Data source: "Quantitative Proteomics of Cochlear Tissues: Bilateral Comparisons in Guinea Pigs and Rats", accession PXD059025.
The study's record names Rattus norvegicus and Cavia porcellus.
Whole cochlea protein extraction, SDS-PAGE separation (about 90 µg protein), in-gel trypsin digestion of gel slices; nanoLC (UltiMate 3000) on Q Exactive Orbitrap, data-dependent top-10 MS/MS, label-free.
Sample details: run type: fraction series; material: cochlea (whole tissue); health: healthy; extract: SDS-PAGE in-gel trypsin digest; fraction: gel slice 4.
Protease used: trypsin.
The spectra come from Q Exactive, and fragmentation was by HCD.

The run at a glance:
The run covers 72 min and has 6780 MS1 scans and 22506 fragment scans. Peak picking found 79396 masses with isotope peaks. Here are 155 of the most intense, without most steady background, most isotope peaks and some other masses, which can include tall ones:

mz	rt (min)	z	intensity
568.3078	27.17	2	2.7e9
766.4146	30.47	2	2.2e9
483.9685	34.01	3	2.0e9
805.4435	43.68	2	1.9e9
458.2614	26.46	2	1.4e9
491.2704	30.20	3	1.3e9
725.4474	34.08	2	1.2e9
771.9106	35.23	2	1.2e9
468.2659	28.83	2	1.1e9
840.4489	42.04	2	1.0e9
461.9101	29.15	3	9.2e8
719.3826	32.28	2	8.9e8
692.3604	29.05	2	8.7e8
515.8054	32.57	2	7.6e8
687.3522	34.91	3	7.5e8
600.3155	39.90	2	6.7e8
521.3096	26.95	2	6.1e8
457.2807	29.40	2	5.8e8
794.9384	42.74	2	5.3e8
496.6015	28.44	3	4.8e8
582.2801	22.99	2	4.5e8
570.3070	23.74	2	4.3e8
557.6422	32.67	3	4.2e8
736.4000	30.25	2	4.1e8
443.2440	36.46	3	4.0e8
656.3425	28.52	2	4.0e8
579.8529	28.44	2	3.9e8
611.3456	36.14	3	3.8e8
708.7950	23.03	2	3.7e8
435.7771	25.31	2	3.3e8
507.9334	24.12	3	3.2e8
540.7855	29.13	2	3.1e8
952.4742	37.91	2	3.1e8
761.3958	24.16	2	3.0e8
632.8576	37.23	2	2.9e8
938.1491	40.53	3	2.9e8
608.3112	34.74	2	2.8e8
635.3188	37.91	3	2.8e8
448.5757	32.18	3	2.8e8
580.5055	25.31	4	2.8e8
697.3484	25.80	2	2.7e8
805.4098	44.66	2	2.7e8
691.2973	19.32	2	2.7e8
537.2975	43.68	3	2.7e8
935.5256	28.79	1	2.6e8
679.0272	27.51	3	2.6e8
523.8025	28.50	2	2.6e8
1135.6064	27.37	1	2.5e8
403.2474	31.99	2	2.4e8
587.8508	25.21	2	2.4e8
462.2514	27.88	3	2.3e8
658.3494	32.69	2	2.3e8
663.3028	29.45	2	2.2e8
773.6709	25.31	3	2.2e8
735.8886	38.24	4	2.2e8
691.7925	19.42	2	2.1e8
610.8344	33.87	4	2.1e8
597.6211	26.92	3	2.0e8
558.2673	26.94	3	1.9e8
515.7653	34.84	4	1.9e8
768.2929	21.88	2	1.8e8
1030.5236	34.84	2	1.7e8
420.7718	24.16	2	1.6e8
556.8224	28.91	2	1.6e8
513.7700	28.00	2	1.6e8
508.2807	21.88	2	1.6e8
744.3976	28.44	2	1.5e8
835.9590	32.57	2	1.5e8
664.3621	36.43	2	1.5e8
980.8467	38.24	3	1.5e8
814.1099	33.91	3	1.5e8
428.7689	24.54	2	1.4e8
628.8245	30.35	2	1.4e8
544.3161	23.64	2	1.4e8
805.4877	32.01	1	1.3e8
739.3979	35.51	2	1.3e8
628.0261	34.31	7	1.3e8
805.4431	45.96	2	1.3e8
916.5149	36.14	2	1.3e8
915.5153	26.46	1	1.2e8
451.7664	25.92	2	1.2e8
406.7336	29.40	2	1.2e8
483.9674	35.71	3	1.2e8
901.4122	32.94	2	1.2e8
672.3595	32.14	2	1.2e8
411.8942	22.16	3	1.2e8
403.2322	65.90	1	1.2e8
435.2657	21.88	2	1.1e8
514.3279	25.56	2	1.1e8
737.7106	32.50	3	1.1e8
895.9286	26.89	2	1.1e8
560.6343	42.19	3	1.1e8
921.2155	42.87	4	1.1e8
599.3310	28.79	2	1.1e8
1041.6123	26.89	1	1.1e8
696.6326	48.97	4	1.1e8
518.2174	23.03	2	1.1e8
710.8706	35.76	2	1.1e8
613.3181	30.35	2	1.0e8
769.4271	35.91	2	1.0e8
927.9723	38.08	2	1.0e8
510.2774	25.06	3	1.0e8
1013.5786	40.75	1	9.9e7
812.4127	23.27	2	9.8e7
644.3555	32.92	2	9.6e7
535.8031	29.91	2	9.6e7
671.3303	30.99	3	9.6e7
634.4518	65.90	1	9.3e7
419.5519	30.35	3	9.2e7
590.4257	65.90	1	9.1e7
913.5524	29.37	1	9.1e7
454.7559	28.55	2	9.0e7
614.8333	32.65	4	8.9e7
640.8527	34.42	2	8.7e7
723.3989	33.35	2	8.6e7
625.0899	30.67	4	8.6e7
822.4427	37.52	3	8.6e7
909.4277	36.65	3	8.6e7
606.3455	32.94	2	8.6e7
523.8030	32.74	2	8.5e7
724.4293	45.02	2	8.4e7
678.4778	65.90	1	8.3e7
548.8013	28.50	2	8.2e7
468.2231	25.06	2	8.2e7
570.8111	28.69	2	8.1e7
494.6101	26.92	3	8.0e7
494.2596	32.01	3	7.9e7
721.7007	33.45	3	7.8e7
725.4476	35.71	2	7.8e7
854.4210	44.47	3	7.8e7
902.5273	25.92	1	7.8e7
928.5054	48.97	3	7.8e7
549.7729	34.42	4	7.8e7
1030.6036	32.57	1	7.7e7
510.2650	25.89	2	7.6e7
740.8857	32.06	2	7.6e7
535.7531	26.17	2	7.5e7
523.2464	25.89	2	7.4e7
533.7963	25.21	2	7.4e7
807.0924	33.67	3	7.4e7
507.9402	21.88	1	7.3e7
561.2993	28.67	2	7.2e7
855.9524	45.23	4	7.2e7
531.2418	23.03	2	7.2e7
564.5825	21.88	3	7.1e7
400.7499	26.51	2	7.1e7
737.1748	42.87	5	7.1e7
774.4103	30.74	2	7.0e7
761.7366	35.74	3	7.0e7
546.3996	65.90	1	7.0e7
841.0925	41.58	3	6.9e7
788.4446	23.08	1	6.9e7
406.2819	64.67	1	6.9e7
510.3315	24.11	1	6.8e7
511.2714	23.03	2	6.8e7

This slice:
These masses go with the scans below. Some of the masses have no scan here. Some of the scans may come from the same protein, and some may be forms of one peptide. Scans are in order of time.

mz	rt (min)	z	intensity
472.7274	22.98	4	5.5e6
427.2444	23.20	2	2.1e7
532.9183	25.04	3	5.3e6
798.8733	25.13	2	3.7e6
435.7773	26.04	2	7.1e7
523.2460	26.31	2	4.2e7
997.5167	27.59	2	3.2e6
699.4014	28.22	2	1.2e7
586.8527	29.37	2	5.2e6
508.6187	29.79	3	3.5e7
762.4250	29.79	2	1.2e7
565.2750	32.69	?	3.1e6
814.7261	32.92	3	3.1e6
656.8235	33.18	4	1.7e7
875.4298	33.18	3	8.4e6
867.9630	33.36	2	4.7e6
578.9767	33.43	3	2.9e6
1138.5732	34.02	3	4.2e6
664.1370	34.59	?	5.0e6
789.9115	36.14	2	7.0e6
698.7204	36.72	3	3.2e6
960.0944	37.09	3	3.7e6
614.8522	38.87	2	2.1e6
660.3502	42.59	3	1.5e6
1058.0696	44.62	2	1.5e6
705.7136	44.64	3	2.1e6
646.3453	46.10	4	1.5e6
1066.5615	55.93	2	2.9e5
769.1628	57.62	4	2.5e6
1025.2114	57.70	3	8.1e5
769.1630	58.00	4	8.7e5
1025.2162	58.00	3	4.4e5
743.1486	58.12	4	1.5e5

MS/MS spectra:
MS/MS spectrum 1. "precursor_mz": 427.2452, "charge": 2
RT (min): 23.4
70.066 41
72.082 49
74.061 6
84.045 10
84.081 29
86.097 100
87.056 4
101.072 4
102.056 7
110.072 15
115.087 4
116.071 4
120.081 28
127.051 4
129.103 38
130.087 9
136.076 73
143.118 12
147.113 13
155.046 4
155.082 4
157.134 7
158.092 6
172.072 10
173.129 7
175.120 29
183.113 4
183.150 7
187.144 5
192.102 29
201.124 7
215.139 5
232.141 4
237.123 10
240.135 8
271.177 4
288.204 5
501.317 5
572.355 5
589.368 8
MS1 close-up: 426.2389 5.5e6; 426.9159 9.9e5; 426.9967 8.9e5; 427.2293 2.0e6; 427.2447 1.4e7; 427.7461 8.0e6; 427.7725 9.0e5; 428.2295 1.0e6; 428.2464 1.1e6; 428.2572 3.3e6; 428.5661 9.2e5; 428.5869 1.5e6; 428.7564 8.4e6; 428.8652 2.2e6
Identified fragments: 175.120: y1 +R | 288.204: y2 +L | 589.368: y5 +SLT | 158.092: y1-NH3 | 271.177: y2-NH3 | 237.123: a2 | 74.061: immonium T | 86.097: immonium L/I | 136.076: immonium Y
Call: YTSLTLR
Certainty: 0.95
Source protein: WD repeat-containing protein 1 (Q8R4Z8)

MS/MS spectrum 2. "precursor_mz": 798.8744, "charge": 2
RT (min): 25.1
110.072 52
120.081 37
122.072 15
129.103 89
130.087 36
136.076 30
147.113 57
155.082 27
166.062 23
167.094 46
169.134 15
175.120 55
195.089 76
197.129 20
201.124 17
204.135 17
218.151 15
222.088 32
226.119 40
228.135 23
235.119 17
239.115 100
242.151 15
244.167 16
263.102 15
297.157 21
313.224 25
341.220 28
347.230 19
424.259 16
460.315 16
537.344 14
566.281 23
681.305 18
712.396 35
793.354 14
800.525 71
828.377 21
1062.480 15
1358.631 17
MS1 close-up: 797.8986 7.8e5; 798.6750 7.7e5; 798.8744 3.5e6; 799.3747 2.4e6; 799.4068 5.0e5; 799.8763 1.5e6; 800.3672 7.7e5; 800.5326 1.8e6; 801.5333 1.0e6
Identified fragments: 147.113: y1 +K | 204.135: y2 +G | 566.281: y6 | 681.305: y7 +D | 828.377: y8 +F | 1062.480: y10 +SF | 1358.631: y14 | 239.115: b2 +TH | 129.103: y1-H2O | 130.087: y1-NH3 | 226.119: internal PGA | 297.157: internal PGAA | 110.072: immonium H | 120.081: immonium F
Call: THPGAASFFDTSSSGK
Certainty: 0.90
Source protein: Fibrinogen alpha chain (Fga, H0V0Z9)

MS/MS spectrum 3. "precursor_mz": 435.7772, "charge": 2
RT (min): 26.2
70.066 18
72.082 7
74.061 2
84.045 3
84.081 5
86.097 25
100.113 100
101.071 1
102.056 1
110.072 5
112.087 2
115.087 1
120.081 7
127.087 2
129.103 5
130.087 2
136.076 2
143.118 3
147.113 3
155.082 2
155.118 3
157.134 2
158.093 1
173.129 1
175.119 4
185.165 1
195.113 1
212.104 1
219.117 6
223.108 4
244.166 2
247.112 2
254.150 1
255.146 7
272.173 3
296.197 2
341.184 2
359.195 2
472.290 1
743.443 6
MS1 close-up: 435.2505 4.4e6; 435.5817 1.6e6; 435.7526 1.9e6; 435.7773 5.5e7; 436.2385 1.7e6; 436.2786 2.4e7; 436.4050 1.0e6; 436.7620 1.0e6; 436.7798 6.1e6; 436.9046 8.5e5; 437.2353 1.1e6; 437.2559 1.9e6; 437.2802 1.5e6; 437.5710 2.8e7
Identified fragments: no assignments
Call: unassigned

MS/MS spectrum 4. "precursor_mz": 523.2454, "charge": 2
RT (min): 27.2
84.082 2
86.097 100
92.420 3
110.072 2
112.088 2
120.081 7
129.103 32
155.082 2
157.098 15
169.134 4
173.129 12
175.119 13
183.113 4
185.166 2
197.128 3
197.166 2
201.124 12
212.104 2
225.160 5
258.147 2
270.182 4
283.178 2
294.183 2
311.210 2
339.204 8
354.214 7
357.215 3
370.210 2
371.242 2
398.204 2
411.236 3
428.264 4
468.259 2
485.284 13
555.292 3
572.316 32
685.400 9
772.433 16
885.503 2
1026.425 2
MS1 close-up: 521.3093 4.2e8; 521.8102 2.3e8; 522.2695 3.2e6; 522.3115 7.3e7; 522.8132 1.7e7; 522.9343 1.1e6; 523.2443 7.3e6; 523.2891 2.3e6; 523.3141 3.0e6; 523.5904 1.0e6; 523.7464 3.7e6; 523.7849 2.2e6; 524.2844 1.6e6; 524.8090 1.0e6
Identified fragments: no assignments
Call: no reliable match

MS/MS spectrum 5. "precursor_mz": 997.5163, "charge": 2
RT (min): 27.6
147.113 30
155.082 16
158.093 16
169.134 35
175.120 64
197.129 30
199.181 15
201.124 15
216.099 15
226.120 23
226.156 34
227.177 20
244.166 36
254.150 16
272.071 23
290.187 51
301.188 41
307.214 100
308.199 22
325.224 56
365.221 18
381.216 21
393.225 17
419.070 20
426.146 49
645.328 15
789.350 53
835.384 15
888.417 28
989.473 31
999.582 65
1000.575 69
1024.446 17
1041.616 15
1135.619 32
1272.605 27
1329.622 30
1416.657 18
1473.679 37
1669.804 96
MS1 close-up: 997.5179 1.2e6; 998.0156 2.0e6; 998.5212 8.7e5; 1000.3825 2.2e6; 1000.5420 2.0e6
Identified fragments: 175.120: y1 +R | 789.350: y9 | 888.417: y10 +V | 989.473: y11 +T | 1272.605: y13 +PW | 1329.622: y14 +G | 1416.657: y15 +S | 1473.679: y16 +G | 1669.804: y18 +PV | 226.156: b2 +KP | 325.224: b3 +V | 158.093: y1-NH3 | 307.214: b3-H2O | 308.199: b3-NH3 | 155.082: internal GP | 169.134: internal PV-CO | 197.129: internal PV | 201.124: internal TV | 254.150: internal PVG
Call: KPVPVGSGPWTVGGSGPGSDR
Certainty: 0.99
Source protein: Fibrinogen alpha chain (Fga, H0V0Z9)

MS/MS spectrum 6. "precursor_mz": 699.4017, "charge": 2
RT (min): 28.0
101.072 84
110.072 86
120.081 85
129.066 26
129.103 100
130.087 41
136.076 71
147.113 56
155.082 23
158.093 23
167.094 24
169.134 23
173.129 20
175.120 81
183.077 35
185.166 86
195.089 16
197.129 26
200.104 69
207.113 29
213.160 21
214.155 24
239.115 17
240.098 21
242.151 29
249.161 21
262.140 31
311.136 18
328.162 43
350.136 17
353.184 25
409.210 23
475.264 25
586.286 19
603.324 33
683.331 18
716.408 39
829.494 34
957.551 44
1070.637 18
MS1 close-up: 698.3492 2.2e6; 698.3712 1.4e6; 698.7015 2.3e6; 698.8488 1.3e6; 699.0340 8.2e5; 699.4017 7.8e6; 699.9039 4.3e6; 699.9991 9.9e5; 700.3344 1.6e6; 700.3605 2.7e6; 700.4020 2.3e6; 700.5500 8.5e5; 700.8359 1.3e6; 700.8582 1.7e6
Identified fragments: 175.120: y1 +R | 475.264: y4 +SNV | 603.324: y5 +Q | 716.408: y6 +L | 829.494: y7 +L | 957.551: y8 +Q | 1070.637: y9 +I | 200.104: b2 +AQ | 328.162: b3 +Q | 158.093: y1-NH3 | 183.077: b2-NH3 | 311.136: b3-NH3 | 101.072: immonium Q
Call: AQQIQLLQSNVR
Certainty: 0.99
Source protein: Fibrinogen alpha chain (Fga, H0V0Z9)

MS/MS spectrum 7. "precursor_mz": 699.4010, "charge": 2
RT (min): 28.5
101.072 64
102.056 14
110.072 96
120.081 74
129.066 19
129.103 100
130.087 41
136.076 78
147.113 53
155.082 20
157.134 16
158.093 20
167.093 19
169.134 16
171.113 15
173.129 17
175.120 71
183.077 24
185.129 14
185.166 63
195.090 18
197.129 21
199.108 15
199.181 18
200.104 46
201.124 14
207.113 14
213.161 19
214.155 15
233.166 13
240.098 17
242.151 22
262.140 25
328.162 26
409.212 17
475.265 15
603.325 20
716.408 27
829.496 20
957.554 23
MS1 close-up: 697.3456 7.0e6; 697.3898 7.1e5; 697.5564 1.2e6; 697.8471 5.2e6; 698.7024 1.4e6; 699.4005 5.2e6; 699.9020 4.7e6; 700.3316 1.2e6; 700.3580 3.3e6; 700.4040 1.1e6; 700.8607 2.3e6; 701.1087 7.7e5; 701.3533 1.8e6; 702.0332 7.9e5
The same precursor as scan 6. The peaks in common include scan 6's b2, b3, y1, y4, y5, y6, y7 and y8.
Identified fragments: 175.120: y1 +R | 475.265: y4 +SNV | 603.325: y5 +Q | 716.408: y6 +L | 829.496: y7 +L | 957.554: y8 +Q | 200.104: b2 +AQ | 328.162: b3 +Q | 158.093: y1-NH3 | 183.077: b2-NH3 | 101.072: immonium Q
Call: AQQIQLLQSNVR
Certainty: 0.99
Source protein: Fibrinogen alpha chain (Fga, H0V0Z9)

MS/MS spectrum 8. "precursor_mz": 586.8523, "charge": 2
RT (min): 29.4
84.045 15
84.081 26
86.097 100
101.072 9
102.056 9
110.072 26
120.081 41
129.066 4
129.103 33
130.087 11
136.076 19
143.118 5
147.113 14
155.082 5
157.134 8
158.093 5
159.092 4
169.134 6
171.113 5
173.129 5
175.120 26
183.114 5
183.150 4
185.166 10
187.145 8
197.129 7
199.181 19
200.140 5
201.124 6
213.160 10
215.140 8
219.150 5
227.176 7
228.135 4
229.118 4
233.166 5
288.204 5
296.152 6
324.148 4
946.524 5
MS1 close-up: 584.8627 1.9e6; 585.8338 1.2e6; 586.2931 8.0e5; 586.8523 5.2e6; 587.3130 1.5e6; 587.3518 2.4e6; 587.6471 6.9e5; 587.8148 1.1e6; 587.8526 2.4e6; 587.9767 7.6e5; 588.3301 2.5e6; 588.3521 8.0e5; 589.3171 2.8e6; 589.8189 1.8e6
Identified fragments: 175.120: y1 +R | 288.204: y2 +I | 946.524: y8 | 227.176: b2 +IL | 158.093: y1-NH3 | 199.181: a2 | 84.045: immonium E-H2O | 86.097: immonium L/I | 102.056: immonium E
Call: ILTSEEVIIR
Certainty: 0.90
Source protein: Neuroplastin (NPTN, A0A286XBJ8)

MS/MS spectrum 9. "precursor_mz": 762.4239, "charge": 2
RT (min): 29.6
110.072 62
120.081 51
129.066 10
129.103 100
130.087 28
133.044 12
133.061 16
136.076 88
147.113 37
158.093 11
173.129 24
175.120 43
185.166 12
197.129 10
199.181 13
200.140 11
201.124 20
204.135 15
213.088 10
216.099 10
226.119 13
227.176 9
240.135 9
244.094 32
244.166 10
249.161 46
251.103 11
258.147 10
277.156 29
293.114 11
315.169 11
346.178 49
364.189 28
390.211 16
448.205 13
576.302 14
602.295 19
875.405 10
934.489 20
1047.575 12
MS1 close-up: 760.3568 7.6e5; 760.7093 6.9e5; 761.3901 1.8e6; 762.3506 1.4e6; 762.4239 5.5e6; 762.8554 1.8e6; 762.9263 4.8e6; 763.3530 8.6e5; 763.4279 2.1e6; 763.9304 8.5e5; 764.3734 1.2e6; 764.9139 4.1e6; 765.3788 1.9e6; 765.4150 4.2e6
Identified fragments: 147.113: y1 +K | 204.135: y2 +G | 448.205: y4 +DE | 576.302: y5 +K | 934.489: y9 | 1047.575: y10 +L | 277.156: b2 +IY | 364.189: b3 +S | 129.103: y1-H2O | 130.087: y1-NH3 | 315.169: y3-H2O | 346.178: b3-H2O | 249.161: a2 | 173.129: internal SI-CO | 199.181: internal IL-CO | 201.124: internal SI | 227.176: internal IL | 240.135: internal LGS-H2O | 251.103: internal YS | 258.147: internal LGS | 136.076: immonium Y
Call: IYSILGSTLKDEGK
Certainty: 0.99
Source protein: WD repeat-containing protein 1 (Q8R4Z8)

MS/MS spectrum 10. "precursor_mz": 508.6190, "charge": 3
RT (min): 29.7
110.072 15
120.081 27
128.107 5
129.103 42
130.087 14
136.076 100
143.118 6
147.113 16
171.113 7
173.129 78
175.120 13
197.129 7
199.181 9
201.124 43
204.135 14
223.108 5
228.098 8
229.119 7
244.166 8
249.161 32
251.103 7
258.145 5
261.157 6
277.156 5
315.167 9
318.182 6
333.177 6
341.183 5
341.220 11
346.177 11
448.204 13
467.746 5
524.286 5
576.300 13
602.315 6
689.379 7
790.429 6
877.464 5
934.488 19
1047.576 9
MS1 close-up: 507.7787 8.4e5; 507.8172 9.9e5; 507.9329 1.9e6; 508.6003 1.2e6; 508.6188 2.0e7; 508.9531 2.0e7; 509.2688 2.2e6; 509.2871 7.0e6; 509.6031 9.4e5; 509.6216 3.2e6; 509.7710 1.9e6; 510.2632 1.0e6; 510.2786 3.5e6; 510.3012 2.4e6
Same neutral mass as scan 9, at another charge and at about the same time. Recurring here: that scan's b2, y1, y2, y4, y5, y9 and y10.
Identified fragments: 147.113: y1 +K | 204.135: y2 +G | 333.177: y3 +E | 448.204: y4 +D | 576.300: y5 +K | 689.379: y6 +L | 790.429: y7 +T | 877.464: y8 +S | 934.488: y9 +G | 467.746: y9 2+ | 1047.576: y10 +L | 524.286: y10 2+ | 277.156: b2 +IY | 129.103: y1-H2O | 130.087: y1-NH3 | 315.167: y3-H2O | 346.177: b3-H2O | 249.161: a2 | 143.118: internal LG-CO | 171.113: internal LG | 173.129: internal SI-CO | 201.124: internal SI | 223.108: internal YS-CO | 251.103: internal YS | 258.145: internal LGS | 136.076: immonium Y
Call: IYSILGSTLKDEGK
Certainty: 0.99
Source protein: WD repeat-containing protein 1 (Q8R4Z8)

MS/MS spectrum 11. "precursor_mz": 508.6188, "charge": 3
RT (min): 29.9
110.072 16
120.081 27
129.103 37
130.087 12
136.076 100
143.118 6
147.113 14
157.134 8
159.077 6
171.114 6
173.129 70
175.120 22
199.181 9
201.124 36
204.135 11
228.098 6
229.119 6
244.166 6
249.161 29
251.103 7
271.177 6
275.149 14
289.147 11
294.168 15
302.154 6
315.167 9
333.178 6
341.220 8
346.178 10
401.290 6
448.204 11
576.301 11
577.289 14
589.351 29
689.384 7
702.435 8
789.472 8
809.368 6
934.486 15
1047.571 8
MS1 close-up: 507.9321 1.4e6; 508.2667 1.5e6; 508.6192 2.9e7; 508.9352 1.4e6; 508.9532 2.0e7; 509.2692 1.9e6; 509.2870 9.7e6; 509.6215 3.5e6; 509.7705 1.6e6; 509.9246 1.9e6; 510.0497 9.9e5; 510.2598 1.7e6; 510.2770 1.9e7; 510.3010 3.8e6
Same precursor as scan 10 and at about the same time. Shared peaks include that scan's y1, y2, y3, y4, y5, y6, y9 and y10.
Identified fragments: 147.113: y1 +K | 204.135: y2 +G | 333.178: y3 +E | 448.204: y4 +D | 576.301: y5 +K | 689.384: y6 +L | 934.486: y9 +GST | 1047.571: y10 +L | 129.103: y1-H2O | 130.087: y1-NH3 | 315.167: y3-H2O | 346.178: b3-H2O | 249.161: a2 | 136.076: immonium Y
Call: IYSILGSTLKDEGK
Certainty: 0.98
Source protein: WD repeat-containing protein 1 (Q8R4Z8)

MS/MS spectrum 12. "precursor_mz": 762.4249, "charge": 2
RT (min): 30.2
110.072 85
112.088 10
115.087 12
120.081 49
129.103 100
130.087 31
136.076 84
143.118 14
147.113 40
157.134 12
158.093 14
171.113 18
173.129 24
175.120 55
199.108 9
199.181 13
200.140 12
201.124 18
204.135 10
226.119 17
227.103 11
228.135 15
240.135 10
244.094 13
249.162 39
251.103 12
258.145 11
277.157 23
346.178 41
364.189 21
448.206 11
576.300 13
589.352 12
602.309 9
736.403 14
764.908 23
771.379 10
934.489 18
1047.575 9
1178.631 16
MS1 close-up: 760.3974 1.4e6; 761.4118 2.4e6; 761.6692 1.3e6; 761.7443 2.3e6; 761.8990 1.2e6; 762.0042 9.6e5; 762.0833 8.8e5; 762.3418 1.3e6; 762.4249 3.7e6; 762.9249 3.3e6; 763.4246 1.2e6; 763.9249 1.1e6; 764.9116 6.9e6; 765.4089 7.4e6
Same neutral mass as scan 10, at another charge. Recurring here: scan 10's b2, y1, y2, y4, y5, y9 and y10.
Identified fragments: 147.113: y1 +K | 204.135: y2 +G | 448.206: y4 +DE | 576.300: y5 +K | 934.489: y9 | 1047.575: y10 +L | 277.157: b2 +IY | 364.189: b3 +S | 129.103: y1-H2O | 130.087: y1-NH3 | 346.178: b3-H2O | 249.162: a2 | 240.135: internal LGS-H2O | 258.145: internal LGS | 136.076: immonium Y
Call: IYSILGSTLKDEGK
Certainty: 0.99
Source protein: WD repeat-containing protein 1 (Q8R4Z8)

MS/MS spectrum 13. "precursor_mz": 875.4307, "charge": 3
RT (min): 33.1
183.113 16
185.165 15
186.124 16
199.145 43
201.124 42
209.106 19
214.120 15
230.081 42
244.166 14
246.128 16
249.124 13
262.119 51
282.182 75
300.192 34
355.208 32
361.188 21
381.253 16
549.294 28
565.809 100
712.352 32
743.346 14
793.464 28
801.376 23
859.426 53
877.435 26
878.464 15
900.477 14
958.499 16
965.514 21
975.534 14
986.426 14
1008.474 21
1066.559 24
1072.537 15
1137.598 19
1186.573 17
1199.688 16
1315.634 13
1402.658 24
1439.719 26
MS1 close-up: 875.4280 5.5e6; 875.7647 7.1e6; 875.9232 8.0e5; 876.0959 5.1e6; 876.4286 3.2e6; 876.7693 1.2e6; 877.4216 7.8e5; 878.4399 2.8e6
Identified fragments: 355.208: y3 +HAK | 549.294: y5 +GH | 712.352: y6 +Y | 859.426: y7 +F | 958.499: y8 +V | 1072.537: y9 +N | 1186.573: y10 +N | 1315.634: y11 +E | 1402.658: y12 +S | 199.145: b2 +VV | 300.192: b3 +T | 201.124: y2-NH3 | 282.182: b3-H2O | 381.253: b4-H2O | 186.124: internal NV-CO | 209.106: internal HA | 214.120: internal NV | 262.119: internal FN | 361.188: internal VFN
Call: VVTVFNVADNYSENNVFYGHHAK
Certainty: 0.99
Source protein: WD repeat-containing protein 1 (Q8R4Z8)

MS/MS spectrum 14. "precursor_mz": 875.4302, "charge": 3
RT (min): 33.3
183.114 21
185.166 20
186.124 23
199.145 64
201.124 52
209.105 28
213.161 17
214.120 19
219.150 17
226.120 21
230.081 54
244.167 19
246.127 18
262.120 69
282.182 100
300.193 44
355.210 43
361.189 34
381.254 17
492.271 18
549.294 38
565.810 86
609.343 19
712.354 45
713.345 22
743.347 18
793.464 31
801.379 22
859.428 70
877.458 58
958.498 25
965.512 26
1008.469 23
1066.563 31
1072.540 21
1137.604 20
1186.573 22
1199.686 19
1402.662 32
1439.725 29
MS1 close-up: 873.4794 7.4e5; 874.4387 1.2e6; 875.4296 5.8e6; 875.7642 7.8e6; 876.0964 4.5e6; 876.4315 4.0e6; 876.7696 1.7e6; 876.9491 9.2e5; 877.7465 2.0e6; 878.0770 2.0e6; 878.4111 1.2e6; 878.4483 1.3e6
Same precursor as scan 13 and at about the same time. Recurring here: that scan's y3, y5, y6, y7, y8, y9, y10 and y12.
Identified fragments: 355.210: y3 +HAK | 492.271: y4 +H | 549.294: y5 +G | 712.354: y6 +Y | 859.428: y7 +F | 958.498: y8 +V | 1072.540: y9 +N | 1186.573: y10 +N | 1402.662: y12 +SE | 199.145: b2 +VV | 300.193: b3 +T | 201.124: y2-NH3 | 282.182: b3-H2O | 381.254: b4-H2O | 186.124: internal NV-CO | 209.105: internal HA | 214.120: internal NV | 262.120: internal FN | 361.189: internal VFN
Call: VVTVFNVADNYSENNVFYGHHAK
Certainty: 0.99
Source protein: WD repeat-containing protein 1 (Q8R4Z8)

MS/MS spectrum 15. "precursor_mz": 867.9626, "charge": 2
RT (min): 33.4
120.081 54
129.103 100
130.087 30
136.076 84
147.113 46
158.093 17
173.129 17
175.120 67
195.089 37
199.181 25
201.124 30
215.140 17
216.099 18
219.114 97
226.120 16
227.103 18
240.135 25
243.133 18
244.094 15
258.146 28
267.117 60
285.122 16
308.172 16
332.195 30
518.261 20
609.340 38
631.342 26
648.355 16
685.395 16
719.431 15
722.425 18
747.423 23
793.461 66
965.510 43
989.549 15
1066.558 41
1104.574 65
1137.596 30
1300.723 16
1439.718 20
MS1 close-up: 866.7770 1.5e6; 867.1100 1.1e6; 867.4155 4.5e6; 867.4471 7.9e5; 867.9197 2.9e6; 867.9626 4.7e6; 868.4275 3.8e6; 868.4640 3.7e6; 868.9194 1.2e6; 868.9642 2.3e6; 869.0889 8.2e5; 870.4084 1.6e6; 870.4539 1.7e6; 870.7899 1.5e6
Identified fragments: 147.113: y1 +K | 332.195: y3 +GQ | 518.261: y5 +GE | 631.342: y6 +L | 648.355: b5 | 747.423: b6 +V | 989.549: b8 +LE | 1104.574: b9 +D | 609.340: b10 2+ +L | 129.103: y1-H2O | 130.087: y1-NH3 | 258.146: y2-NH3 | 244.094: internal GEG | 136.076: immonium Y
Call: RYTLNVLEDLGEGQK
Certainty: 0.99
Source protein: Plastin-3 (PLS3, H0VC10)
Likely interfering peptide: YMSGGTATGDAISFTVR/2 at m/z 867.42, with 175.120: y1 | 722.425: y6 | 793.461: y7 | 965.510: y9 | 1066.558: y10 | 1137.596: y11 | 1439.718: y15

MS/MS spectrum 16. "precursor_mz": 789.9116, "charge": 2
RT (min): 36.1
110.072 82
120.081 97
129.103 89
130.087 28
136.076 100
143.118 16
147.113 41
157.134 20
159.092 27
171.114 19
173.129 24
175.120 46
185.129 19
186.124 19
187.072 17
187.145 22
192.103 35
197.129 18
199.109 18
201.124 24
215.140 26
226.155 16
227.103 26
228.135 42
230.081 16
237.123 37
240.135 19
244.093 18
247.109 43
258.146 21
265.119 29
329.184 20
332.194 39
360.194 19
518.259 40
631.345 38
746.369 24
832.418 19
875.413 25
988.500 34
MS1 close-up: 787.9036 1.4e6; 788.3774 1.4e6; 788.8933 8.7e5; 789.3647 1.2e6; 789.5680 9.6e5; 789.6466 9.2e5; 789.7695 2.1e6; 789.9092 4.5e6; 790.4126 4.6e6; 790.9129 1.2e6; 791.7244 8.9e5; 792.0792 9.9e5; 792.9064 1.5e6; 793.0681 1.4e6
Compared with scan 15, this peptide measures about 156.10 Da lighter. Recurring here: that scan's y1, y3, y5 and y6.
Identified fragments: 147.113: y1 +K | 332.194: y3 +GQ | 518.259: y5 +GE | 631.345: y6 +L | 746.369: y7 +D | 875.413: y8 +E | 988.500: y9 +L | 265.119: b2 +YT | 129.103: y1-H2O | 130.087: y1-NH3 | 258.146: y2-NH3 | 247.109: b2-H2O | 360.194: b3-H2O | 237.123: a2 | 244.093: internal GEG | 329.184: internal TLN | 136.076: immonium Y
Call: YTLNVLEDLGEGQK
Certainty: 0.99
Source protein: Plastin-3 (PLS3, H0VC10)

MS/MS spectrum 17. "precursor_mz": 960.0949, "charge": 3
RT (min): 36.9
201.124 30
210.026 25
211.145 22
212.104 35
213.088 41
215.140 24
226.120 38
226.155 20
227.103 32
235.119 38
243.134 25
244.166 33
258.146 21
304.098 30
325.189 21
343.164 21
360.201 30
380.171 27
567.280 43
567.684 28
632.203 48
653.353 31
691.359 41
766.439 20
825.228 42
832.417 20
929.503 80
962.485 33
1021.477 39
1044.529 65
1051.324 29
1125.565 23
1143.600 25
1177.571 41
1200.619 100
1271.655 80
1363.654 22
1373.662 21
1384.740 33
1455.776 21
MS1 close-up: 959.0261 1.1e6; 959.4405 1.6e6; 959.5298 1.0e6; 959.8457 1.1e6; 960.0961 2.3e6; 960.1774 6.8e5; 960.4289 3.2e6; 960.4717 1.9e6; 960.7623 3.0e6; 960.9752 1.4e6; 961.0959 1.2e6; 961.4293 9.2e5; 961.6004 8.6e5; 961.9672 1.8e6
Identified fragments: no assignments
Call: unidentified

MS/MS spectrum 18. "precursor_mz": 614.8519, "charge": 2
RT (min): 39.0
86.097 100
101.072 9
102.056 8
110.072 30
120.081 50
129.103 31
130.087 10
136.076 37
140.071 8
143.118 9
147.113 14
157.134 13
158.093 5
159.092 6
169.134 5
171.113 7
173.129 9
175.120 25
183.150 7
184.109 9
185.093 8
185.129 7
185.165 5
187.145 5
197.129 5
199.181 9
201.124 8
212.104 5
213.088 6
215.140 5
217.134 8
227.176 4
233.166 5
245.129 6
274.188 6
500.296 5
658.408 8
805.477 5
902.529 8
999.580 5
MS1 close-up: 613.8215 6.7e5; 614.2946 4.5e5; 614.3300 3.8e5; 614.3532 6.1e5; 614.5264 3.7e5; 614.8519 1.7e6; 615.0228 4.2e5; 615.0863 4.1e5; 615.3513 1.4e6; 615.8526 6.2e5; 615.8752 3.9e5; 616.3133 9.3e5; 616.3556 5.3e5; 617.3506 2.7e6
Identified fragments: 175.120: y1 +R | 658.408: y5 | 805.477: y6 +F | 902.529: y7 +P | 999.580: y8 +P | 500.296: y8 2+ | 158.093: y1-NH3 | 212.104: b2-H2O | 213.088: b2-NH3 | 101.072: a1 | 157.134: internal LA-CO | 185.129: internal LA | 199.181: internal IL-CO | 217.134: internal PF-CO | 227.176: internal IL | 245.129: internal PF | 86.097: immonium L/I | 120.081: immonium F | 159.092: immonium W
Call: QTPPFWILAR
Certainty: 0.99
Source protein: NEDD8 activating enzyme E1 subunit 1 (NAE1, H0WBT1)

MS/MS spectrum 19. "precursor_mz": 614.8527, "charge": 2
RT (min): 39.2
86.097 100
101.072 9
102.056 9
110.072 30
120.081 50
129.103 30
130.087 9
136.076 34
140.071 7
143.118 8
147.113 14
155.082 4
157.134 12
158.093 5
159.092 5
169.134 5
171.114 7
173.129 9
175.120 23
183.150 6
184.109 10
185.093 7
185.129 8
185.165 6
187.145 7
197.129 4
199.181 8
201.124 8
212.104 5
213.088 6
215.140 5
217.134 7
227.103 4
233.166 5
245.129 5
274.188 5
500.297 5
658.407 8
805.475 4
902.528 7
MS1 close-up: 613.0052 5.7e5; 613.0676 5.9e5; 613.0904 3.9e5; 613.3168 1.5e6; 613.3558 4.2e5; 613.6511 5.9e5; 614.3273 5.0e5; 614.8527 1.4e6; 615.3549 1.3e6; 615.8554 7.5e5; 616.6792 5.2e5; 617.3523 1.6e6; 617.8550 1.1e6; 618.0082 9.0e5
Same precursor as scan 18 and at about the same time. The peaks in common include scan 18's y1, y5, y6, y7 and y8 2+.
Identified fragments: 175.120: y1 +R | 658.407: y5 | 805.475: y6 +F | 902.528: y7 +P | 500.297: y8 2+ +P | 158.093: y1-NH3 | 212.104: b2-H2O | 213.088: b2-NH3 | 101.072: a1 | 157.134: internal LA-CO | 185.129: internal LA | 217.134: internal PF-CO | 245.129: internal PF | 86.097: immonium L/I | 120.081: immonium F | 159.092: immonium W
Call: QTPPFWILAR
Certainty: 0.99
Source protein: NEDD8 activating enzyme E1 subunit 1 (NAE1, H0WBT1)

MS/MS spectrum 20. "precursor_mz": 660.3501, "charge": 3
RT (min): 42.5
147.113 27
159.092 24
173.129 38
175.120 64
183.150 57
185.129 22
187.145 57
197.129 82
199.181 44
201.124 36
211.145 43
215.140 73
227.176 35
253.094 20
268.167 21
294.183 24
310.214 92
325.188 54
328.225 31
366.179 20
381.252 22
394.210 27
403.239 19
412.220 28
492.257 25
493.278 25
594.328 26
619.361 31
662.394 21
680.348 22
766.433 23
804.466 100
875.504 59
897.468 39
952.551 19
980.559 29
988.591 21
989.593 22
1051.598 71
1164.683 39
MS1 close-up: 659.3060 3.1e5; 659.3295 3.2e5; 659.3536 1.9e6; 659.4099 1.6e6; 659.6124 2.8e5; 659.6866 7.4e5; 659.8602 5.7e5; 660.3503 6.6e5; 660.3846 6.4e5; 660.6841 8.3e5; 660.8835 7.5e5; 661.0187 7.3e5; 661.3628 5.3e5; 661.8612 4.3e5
Identified fragments: 175.120: y1 +R | 680.348: y5 | 253.094: b2 +DH | 366.179: b3 +L
Call: DHLLSISLSGYINYLDR
Certainty: 0.90
Source protein: WD repeat-containing protein 1 (Q8R4Z8)

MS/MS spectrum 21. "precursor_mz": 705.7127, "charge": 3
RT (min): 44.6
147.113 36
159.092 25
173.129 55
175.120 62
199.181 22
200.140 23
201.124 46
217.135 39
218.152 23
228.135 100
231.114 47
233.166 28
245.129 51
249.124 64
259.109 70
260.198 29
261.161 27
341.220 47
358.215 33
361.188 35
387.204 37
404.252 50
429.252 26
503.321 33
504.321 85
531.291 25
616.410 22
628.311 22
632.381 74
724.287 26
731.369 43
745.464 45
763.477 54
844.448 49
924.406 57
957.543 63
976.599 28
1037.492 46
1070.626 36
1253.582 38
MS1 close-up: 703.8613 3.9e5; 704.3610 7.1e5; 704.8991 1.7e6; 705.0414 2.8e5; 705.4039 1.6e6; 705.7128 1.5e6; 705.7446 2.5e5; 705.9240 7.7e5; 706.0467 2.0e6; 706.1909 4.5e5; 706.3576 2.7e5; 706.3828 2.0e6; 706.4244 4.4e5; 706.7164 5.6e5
Identified fragments: 147.113: y1 +K | 260.198: y2 +L | 504.321: y4 +PF | 632.381: y6 +GA | 745.464: y7 +L | 201.124: b2 +TV | 924.406: b9 | 1037.492: b10 +L | 1253.582: b12-H2O | 173.129: a2 | 341.220: internal VLGA | 358.215: internal PFL | 429.252: internal APFL
Call: TVIGDHGDELFSVLGAPFLK
Certainty: 0.85
Source protein: Carboxylic ester hydrolase (LOC100721835, A0A286Y0S3)

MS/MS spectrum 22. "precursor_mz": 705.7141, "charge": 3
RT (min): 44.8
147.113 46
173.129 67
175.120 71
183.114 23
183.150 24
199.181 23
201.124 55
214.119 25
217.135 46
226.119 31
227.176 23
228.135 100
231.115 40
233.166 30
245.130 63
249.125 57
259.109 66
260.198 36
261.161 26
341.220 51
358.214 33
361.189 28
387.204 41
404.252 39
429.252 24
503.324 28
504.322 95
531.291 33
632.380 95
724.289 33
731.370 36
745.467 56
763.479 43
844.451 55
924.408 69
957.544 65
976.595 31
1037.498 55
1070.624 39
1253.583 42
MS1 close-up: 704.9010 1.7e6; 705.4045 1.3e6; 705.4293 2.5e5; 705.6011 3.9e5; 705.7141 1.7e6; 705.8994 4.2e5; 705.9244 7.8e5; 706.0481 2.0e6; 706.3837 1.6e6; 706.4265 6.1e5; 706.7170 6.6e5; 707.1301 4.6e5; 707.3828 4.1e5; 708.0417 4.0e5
The same precursor as scan 21 and at about the same time. Shared peaks include that scan's b2, b9, b10, y1, y2, y4, y6 and y7.
Identified fragments: 147.113: y1 +K | 260.198: y2 +L | 504.322: y4 +PF | 632.380: y6 +GA | 745.467: y7 +L | 201.124: b2 +TV | 924.408: b9 | 1037.498: b10 +L | 183.114: b2-H2O | 1253.583: b12-H2O | 173.129: a2 | 226.119: internal GAP | 341.220: internal VLGA | 358.214: internal PFL | 429.252: internal APFL
Call: TVIGDHGDELFSVLGAPFLK
Certainty: 0.85
Source protein: Carboxylic ester hydrolase (LOC100721835, A0A286Y0S3)

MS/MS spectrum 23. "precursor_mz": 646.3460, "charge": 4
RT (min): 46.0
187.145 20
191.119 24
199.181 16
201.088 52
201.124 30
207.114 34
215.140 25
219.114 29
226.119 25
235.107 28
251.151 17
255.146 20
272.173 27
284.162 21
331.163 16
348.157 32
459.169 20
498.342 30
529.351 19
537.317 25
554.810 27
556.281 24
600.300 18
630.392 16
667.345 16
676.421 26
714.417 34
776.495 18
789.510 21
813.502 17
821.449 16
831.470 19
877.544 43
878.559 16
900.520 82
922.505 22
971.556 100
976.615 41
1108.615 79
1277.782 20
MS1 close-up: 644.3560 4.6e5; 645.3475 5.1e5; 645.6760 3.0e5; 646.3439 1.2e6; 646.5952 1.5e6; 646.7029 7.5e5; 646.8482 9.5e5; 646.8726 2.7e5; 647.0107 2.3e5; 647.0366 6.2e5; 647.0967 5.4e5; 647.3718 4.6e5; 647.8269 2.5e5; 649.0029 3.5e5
Identified fragments: 272.173: y2 +PR | 498.342: y4 +LL | 714.417: y6 +SE | 900.520: y8 +SV | 971.556: y9 +A | 1108.615: y10 +H | 554.810: y10 2+ | 331.163: b3 +SKD | 600.300: b6 +PAT | 255.146: y2-NH3
Call: SKDPATAQAWFSAIHASVSELLPR
Certainty: 0.90
Source protein: Syntrophin beta 1 (SNTB1, H0V6C3)

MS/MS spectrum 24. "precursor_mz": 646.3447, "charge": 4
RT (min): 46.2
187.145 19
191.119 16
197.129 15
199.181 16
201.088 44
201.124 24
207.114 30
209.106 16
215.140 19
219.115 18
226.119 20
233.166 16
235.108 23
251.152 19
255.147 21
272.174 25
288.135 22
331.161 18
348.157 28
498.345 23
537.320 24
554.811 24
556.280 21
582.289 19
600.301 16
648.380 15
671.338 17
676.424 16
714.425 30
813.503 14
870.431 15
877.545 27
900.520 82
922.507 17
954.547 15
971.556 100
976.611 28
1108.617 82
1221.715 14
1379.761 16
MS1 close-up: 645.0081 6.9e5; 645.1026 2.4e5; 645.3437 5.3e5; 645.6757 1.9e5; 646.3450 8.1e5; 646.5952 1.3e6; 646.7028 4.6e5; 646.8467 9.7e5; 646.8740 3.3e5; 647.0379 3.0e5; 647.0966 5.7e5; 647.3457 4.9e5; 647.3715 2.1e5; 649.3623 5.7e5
The same precursor as scan 23 and at about the same time. The peaks in common include scan 23's b6, y2, y4, y6, y8, y9, y10 and y10 2+.
Identified fragments: 272.174: y2 +PR | 498.345: y4 +LL | 714.425: y6 +SE | 900.520: y8 +SV | 971.556: y9 +A | 1108.617: y10 +H | 554.811: y10 2+ | 1221.715: y11 +I | 1379.761: y13 +SA | 331.161: b3 +SKD | 600.301: b6 +PAT | 671.338: b7 +A | 870.431: b9 +QA | 255.147: y2-NH3 | 582.289: b6-H2O | 207.114: internal FS-CO | 209.106: internal HA | 235.108: internal FS | 251.152: internal IH
Call: SKDPATAQAWFSAIHASVSELLPR
Certainty: 0.99
Source protein: Syntrophin beta 1 (SNTB1, H0V6C3)

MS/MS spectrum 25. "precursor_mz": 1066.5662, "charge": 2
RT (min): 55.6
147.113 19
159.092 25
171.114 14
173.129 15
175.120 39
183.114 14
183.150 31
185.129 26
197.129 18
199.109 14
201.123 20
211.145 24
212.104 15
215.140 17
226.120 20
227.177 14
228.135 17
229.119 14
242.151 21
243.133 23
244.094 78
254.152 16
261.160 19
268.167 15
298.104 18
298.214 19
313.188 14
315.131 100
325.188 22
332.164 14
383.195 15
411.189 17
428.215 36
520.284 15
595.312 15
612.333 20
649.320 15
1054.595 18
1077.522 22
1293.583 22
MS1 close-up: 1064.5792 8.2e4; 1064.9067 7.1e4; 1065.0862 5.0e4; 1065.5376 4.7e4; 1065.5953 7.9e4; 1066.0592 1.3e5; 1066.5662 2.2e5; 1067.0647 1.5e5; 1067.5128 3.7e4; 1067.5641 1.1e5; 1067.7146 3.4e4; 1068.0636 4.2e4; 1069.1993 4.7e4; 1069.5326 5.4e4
Identified fragments: 147.113: y1 +K | 520.284: y4 +ELM | 649.320: y5 +E | 1077.522: y9 | 1293.583: y11 +SE | 244.094: b2 +NE | 315.131: b3 +A | 428.215: b4 +L | 612.333: b6 +IA | 1054.595: b10 | 298.104: b3-NH3 | 411.189: b4-NH3 | 595.312: b6-NH3 | 173.129: internal LS-CO | 183.114: internal LS-H2O | 185.129: internal AL | 201.123: internal LS | 215.140: internal EL-CO | 227.177: internal LI | 243.133: internal EL | 298.214: internal ALI
Call: NEALIALLSEGEELEELMK via the M+1 peak
Certainty: 0.90
Source protein: a variant or close relative of Plastin-3 (PLS3, H0VC10)

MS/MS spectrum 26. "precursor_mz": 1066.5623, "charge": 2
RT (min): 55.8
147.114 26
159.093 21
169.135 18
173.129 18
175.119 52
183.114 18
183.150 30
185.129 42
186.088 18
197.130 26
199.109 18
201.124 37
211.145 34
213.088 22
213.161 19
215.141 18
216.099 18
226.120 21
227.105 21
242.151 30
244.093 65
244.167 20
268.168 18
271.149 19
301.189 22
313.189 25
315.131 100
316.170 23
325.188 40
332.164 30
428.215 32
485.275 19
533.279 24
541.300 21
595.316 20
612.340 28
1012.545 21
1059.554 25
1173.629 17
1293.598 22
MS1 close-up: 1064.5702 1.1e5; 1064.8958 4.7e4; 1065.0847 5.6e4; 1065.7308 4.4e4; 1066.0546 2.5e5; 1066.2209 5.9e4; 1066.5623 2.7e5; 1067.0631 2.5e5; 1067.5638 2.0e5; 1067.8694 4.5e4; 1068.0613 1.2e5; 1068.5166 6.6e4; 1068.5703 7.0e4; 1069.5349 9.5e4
Identified fragments: 147.114: y1 +K | 1293.598: y11 | 244.093: b2 +NE | 315.131: b3 +A | 428.215: b4 +L | 541.300: b5 +I | 612.340: b6 +A | 595.316: b6-NH3 | 216.099: a2
Call: NEALIALLSEGEELEELMK via the M+1 peak
Certainty: 0.75
Source protein: a variant or close relative of Plastin-3 (PLS3, H0VC10), if the peptide is right

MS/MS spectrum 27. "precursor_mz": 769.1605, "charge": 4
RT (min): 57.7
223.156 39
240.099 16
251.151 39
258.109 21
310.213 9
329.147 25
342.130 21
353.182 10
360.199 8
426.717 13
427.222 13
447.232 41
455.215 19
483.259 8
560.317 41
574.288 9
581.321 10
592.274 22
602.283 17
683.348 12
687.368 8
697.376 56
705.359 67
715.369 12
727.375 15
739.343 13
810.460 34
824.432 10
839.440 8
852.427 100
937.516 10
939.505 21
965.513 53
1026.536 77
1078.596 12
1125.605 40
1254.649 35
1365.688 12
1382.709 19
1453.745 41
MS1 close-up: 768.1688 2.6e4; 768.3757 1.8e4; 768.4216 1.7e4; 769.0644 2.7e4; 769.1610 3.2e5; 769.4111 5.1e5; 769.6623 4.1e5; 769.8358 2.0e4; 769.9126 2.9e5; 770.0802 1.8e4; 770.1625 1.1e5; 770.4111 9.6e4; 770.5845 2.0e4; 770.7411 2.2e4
Identified fragments: 360.199: y3 +QGR | 447.232: y4 +S | 560.317: y5 +L | 697.376: y6 +H | 810.460: y7 +L | 939.505: y8 +E | 1026.536: y9 +S | 1125.605: y10 +V | 1254.649: y11 +E | 1382.709: y12 +Q | 1453.745: y13 +A | 727.375: y13 2+ | 251.151: b2 +HI | 592.274: b5 +PDE | 705.359: b6 +I | 353.182: b6 2+ | 852.427: b7 +F | 426.717: b7 2+ | 965.513: b8 +L | 483.259: b8 2+ | 1078.596: b9 +L | 1365.688: y12-NH3 | 683.348: y12-NH3 2+ | 839.440: y15-NH3 2+ | 581.321: b10-H2O 2+ | 223.156: a2 | 824.432: a7 | 937.516: a8 | 240.099: internal EQ-H2O | 258.109: internal EQ | 329.147: internal AEQ | 342.130: internal PDE | 455.215: internal IPDE | 602.283: internal PDEIF | 715.369: internal PDEIFL | 427.222: b7 2+ iso1
Call: HIPDEIFLLTAEQIAQEVSELHLSQGR
Certainty: 0.99
Source protein: Malic enzyme (ME3, H0V442)

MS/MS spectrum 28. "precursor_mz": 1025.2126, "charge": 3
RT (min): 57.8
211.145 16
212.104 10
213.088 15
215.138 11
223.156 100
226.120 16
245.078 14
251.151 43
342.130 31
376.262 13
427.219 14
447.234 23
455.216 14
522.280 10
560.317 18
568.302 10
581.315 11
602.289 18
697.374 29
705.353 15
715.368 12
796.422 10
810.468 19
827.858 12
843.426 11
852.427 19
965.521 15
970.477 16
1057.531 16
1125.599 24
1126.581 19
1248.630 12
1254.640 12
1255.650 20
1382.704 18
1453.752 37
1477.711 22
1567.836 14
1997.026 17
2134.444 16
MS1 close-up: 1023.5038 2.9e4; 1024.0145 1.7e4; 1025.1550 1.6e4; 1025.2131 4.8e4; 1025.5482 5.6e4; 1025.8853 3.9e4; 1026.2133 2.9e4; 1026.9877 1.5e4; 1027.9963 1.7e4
Same neutral mass as scan 27, in a different charge state and at about the same time. The peaks in common include that scan's y4, y5, y6, y7, y10, y11, y12 and y13.
Identified fragments: 447.234: y4 | 560.317: y5 +L | 697.374: y6 +H | 810.468: y7 +L | 1125.599: y10 +VSE | 1254.640: y11 +E | 1382.704: y12 +Q | 1453.752: y13 +A | 251.151: b2 +HI | 705.353: b6 | 852.427: b7 +F | 965.521: b8 +L | 581.315: b10-H2O 2+ | 1248.630: b22-H2O 2+ | 223.156: a2 | 211.145: internal IP | 213.088: internal PD | 215.138: internal LT | 245.078: internal DE | 342.130: internal PDE | 455.216: internal IPDE | 715.368: internal PDEIFL
Call: HIPDEIFLLTAEQIAQEVSELHLSQGR
Certainty: 0.90
Source protein: Malic enzyme (ME3, H0V442)

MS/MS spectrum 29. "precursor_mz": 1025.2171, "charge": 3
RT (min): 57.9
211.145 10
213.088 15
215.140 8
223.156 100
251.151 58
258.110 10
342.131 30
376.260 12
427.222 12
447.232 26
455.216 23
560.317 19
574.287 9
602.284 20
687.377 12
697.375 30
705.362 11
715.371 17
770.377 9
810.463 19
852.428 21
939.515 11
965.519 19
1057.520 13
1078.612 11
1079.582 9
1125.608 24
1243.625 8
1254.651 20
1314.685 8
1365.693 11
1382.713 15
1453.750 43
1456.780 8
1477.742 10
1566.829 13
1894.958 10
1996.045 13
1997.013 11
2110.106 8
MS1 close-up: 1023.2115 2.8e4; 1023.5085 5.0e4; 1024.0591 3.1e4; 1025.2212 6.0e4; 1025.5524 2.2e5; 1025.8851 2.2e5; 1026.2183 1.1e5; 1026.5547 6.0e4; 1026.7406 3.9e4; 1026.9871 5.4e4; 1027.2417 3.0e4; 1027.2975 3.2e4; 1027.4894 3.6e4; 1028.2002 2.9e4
The same precursor as scan 28 and at about the same time. The peaks in common include scan 28's y4, y5, y6, y7, y10, y11, y12 and y13.
Identified fragments: 447.232: y4 | 560.317: y5 +L | 697.375: y6 +H | 810.463: y7 +L | 939.515: y8 +E | 1125.608: y10 +VS | 1254.651: y11 +E | 1382.713: y12 +Q | 1453.750: y13 +A | 1566.829: y14 +I | 1894.958: y17 +AEQ | 1996.045: y18 +T | 251.151: b2 +HI | 705.362: b6 | 852.428: b7 +F | 965.519: b8 +L | 1078.612: b9 +L | 1365.693: y12-NH3 | 223.156: a2 | 211.145: internal IP | 213.088: internal PD | 215.140: internal LT | 258.110: internal EQ | 342.131: internal PDE | 455.216: internal IPDE | 602.284: internal PDEIF | 715.371: internal PDEIFL
Call: HIPDEIFLLTAEQIAQEVSELHLSQGR
Certainty: 0.99
Source protein: Malic enzyme (ME3, H0V442)

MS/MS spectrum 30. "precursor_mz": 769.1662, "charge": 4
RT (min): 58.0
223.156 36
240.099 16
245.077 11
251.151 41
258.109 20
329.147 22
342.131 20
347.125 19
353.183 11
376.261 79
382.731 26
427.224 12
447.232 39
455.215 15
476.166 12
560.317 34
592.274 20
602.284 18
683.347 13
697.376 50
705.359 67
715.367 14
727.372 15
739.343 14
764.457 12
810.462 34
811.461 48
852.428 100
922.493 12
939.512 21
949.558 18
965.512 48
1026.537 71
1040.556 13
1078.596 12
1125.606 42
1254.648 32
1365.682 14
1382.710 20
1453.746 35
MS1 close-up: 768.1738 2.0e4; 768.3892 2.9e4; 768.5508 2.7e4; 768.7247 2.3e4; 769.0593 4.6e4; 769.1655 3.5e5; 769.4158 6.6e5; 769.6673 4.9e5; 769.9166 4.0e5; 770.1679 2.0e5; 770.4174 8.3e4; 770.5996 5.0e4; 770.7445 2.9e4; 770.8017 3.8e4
The same neutral mass as scan 29, at another charge and at about the same time. The peaks in common include that scan's y5, y6, y7, y8, y10, y11, y12 and y13.
Identified fragments: 447.232: y4 | 560.317: y5 +L | 697.376: y6 +H | 810.462: y7 +L | 939.512: y8 +E | 1026.537: y9 +S | 1125.606: y10 +V | 1254.648: y11 +E | 1382.710: y12 +Q | 1453.746: y13 +A | 727.372: y13 2+ | 251.151: b2 +HI | 592.274: b5 +PDE | 705.359: b6 +I | 353.183: b6 2+ | 852.428: b7 +F | 965.512: b8 +L | 1078.596: b9 +L | 1365.682: y12-NH3 | 683.347: y12-NH3 2+ | 223.156: a2 | 240.099: internal EQ-H2O | 245.077: internal DE | 258.109: internal EQ | 329.147: internal AEQ | 342.131: internal PDE | 455.215: internal IPDE | 602.284: internal PDEIF | 715.367: internal PDEIFL
Call: HIPDEIFLLTAEQIAQEVSELHLSQGR
Certainty: 0.90
Source protein: Malic enzyme (ME3, H0V442)

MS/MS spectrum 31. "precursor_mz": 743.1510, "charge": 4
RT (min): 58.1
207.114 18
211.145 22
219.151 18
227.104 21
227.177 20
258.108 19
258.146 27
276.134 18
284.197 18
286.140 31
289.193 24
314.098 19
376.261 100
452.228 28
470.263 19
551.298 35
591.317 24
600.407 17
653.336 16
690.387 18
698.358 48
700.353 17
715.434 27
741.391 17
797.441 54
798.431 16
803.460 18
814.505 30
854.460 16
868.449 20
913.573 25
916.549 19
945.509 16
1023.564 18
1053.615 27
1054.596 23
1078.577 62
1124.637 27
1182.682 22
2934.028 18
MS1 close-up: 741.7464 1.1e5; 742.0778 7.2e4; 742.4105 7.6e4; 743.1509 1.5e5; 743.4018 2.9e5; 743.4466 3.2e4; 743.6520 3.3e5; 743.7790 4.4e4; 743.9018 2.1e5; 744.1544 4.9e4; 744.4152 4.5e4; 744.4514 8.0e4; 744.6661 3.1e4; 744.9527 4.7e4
Identified fragments: 591.317: y5 | 690.387: y6 +V | 803.460: y7 +L | 916.549: y8 +L | 1053.615: y9 +H | 1124.637: y10 +A | 452.228: b4 | 551.298: b5 +V | 698.358: b6 +F | 797.441: b7 +V | 258.146: y2-H2O | 258.108: internal AGE
Call: LSNHVFVFQGAGEAAM[Oxidation]GIAHLLVMALEK
Certainty: 0.90
Source protein: Malic enzyme (ME3, H0V442)

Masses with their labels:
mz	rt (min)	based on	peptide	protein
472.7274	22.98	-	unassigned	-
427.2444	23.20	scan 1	YTSLTLR	WD repeat-containing protein 1 (Q8R4Z8)
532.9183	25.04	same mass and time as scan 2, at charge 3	THPGAASFFDTSSSGK	Fga
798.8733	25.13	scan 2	THPGAASFFDTSSSGK	Fga
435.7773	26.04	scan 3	unassigned	-
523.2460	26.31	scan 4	unassigned	-
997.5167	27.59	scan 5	KPVPVGSGPWTVGGSGPGSDR	Fga
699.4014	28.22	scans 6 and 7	AQQIQLLQSNVR	Fga
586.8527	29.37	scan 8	ILTSEEVIIR	NPTN
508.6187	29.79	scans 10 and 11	IYSILGSTLKDEGK	WD repeat-containing protein 1 (Q8R4Z8)
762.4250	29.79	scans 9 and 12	IYSILGSTLKDEGK	WD repeat-containing protein 1 (Q8R4Z8)
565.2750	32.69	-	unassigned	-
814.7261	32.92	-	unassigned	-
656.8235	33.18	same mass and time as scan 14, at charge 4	VVTVFNVADNYSENNVFYGHHAK	WD repeat-containing protein 1 (Q8R4Z8)
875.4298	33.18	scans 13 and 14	VVTVFNVADNYSENNVFYGHHAK	WD repeat-containing protein 1 (Q8R4Z8)
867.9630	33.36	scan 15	RYTLNVLEDLGEGQK	PLS3
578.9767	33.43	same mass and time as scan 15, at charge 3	RYTLNVLEDLGEGQK	PLS3
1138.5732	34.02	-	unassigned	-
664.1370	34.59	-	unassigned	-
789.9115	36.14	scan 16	YTLNVLEDLGEGQK	PLS3
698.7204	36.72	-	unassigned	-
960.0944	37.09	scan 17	unassigned	-
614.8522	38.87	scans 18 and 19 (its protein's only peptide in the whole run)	QTPPFWILAR	NAE1 (rests on one peptide)
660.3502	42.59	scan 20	DHLLSISLSGYINYLDR	WD repeat-containing protein 1 (Q8R4Z8)
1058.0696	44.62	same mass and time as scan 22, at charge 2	TVIGDHGDELFSVLGAPFLK	Carboxylic ester hydrolase (A0A286Y0S3)
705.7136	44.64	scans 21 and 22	TVIGDHGDELFSVLGAPFLK	Carboxylic ester hydrolase (A0A286Y0S3)
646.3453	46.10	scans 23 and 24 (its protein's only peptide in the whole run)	SKDPATAQAWFSAIHASVSELLPR	SNTB1 (rests on one peptide)
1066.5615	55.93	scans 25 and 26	NEALIALLSEGEELEELMK via the M+1 peak	a variant or close relative of PLS3
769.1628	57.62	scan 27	HIPDEIFLLTAEQIAQEVSELHLSQGR	ME3
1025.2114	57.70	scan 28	HIPDEIFLLTAEQIAQEVSELHLSQGR	ME3
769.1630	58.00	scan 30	HIPDEIFLLTAEQIAQEVSELHLSQGR	ME3
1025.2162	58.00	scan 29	HIPDEIFLLTAEQIAQEVSELHLSQGR	ME3
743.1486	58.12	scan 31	LSNHVFVFQGAGEAAM[Oxidation]GIAHLLVMALEK	ME3

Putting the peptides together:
- Scans 1, 9, 10, 11, 12, 13, 14 and 20: 4 peptides of WD repeat-containing protein 1 (Q8R4Z8). These scans cover residues 290-306, 390-396, 471-484 and 512-534 of its 606 residues.
- Scans 2, 5, 6 and 7: 3 peptides of Fibrinogen alpha chain (Fga, H0V0Z9). These scans cover residues 158-169, 299-319 and 462-477 of its 775 residues.
- Scans 15, 16 and 25: 3 peptides of Plastin-3 (PLS3, H0VC10) or of its close relatives. Scan 26 may belong here too.
- Scans 27, 28, 29, 30 and 31: 2 peptides of Malic enzyme (ME3, H0V442). These scans cover residues 327-354 and 507-533 of its 604 residues.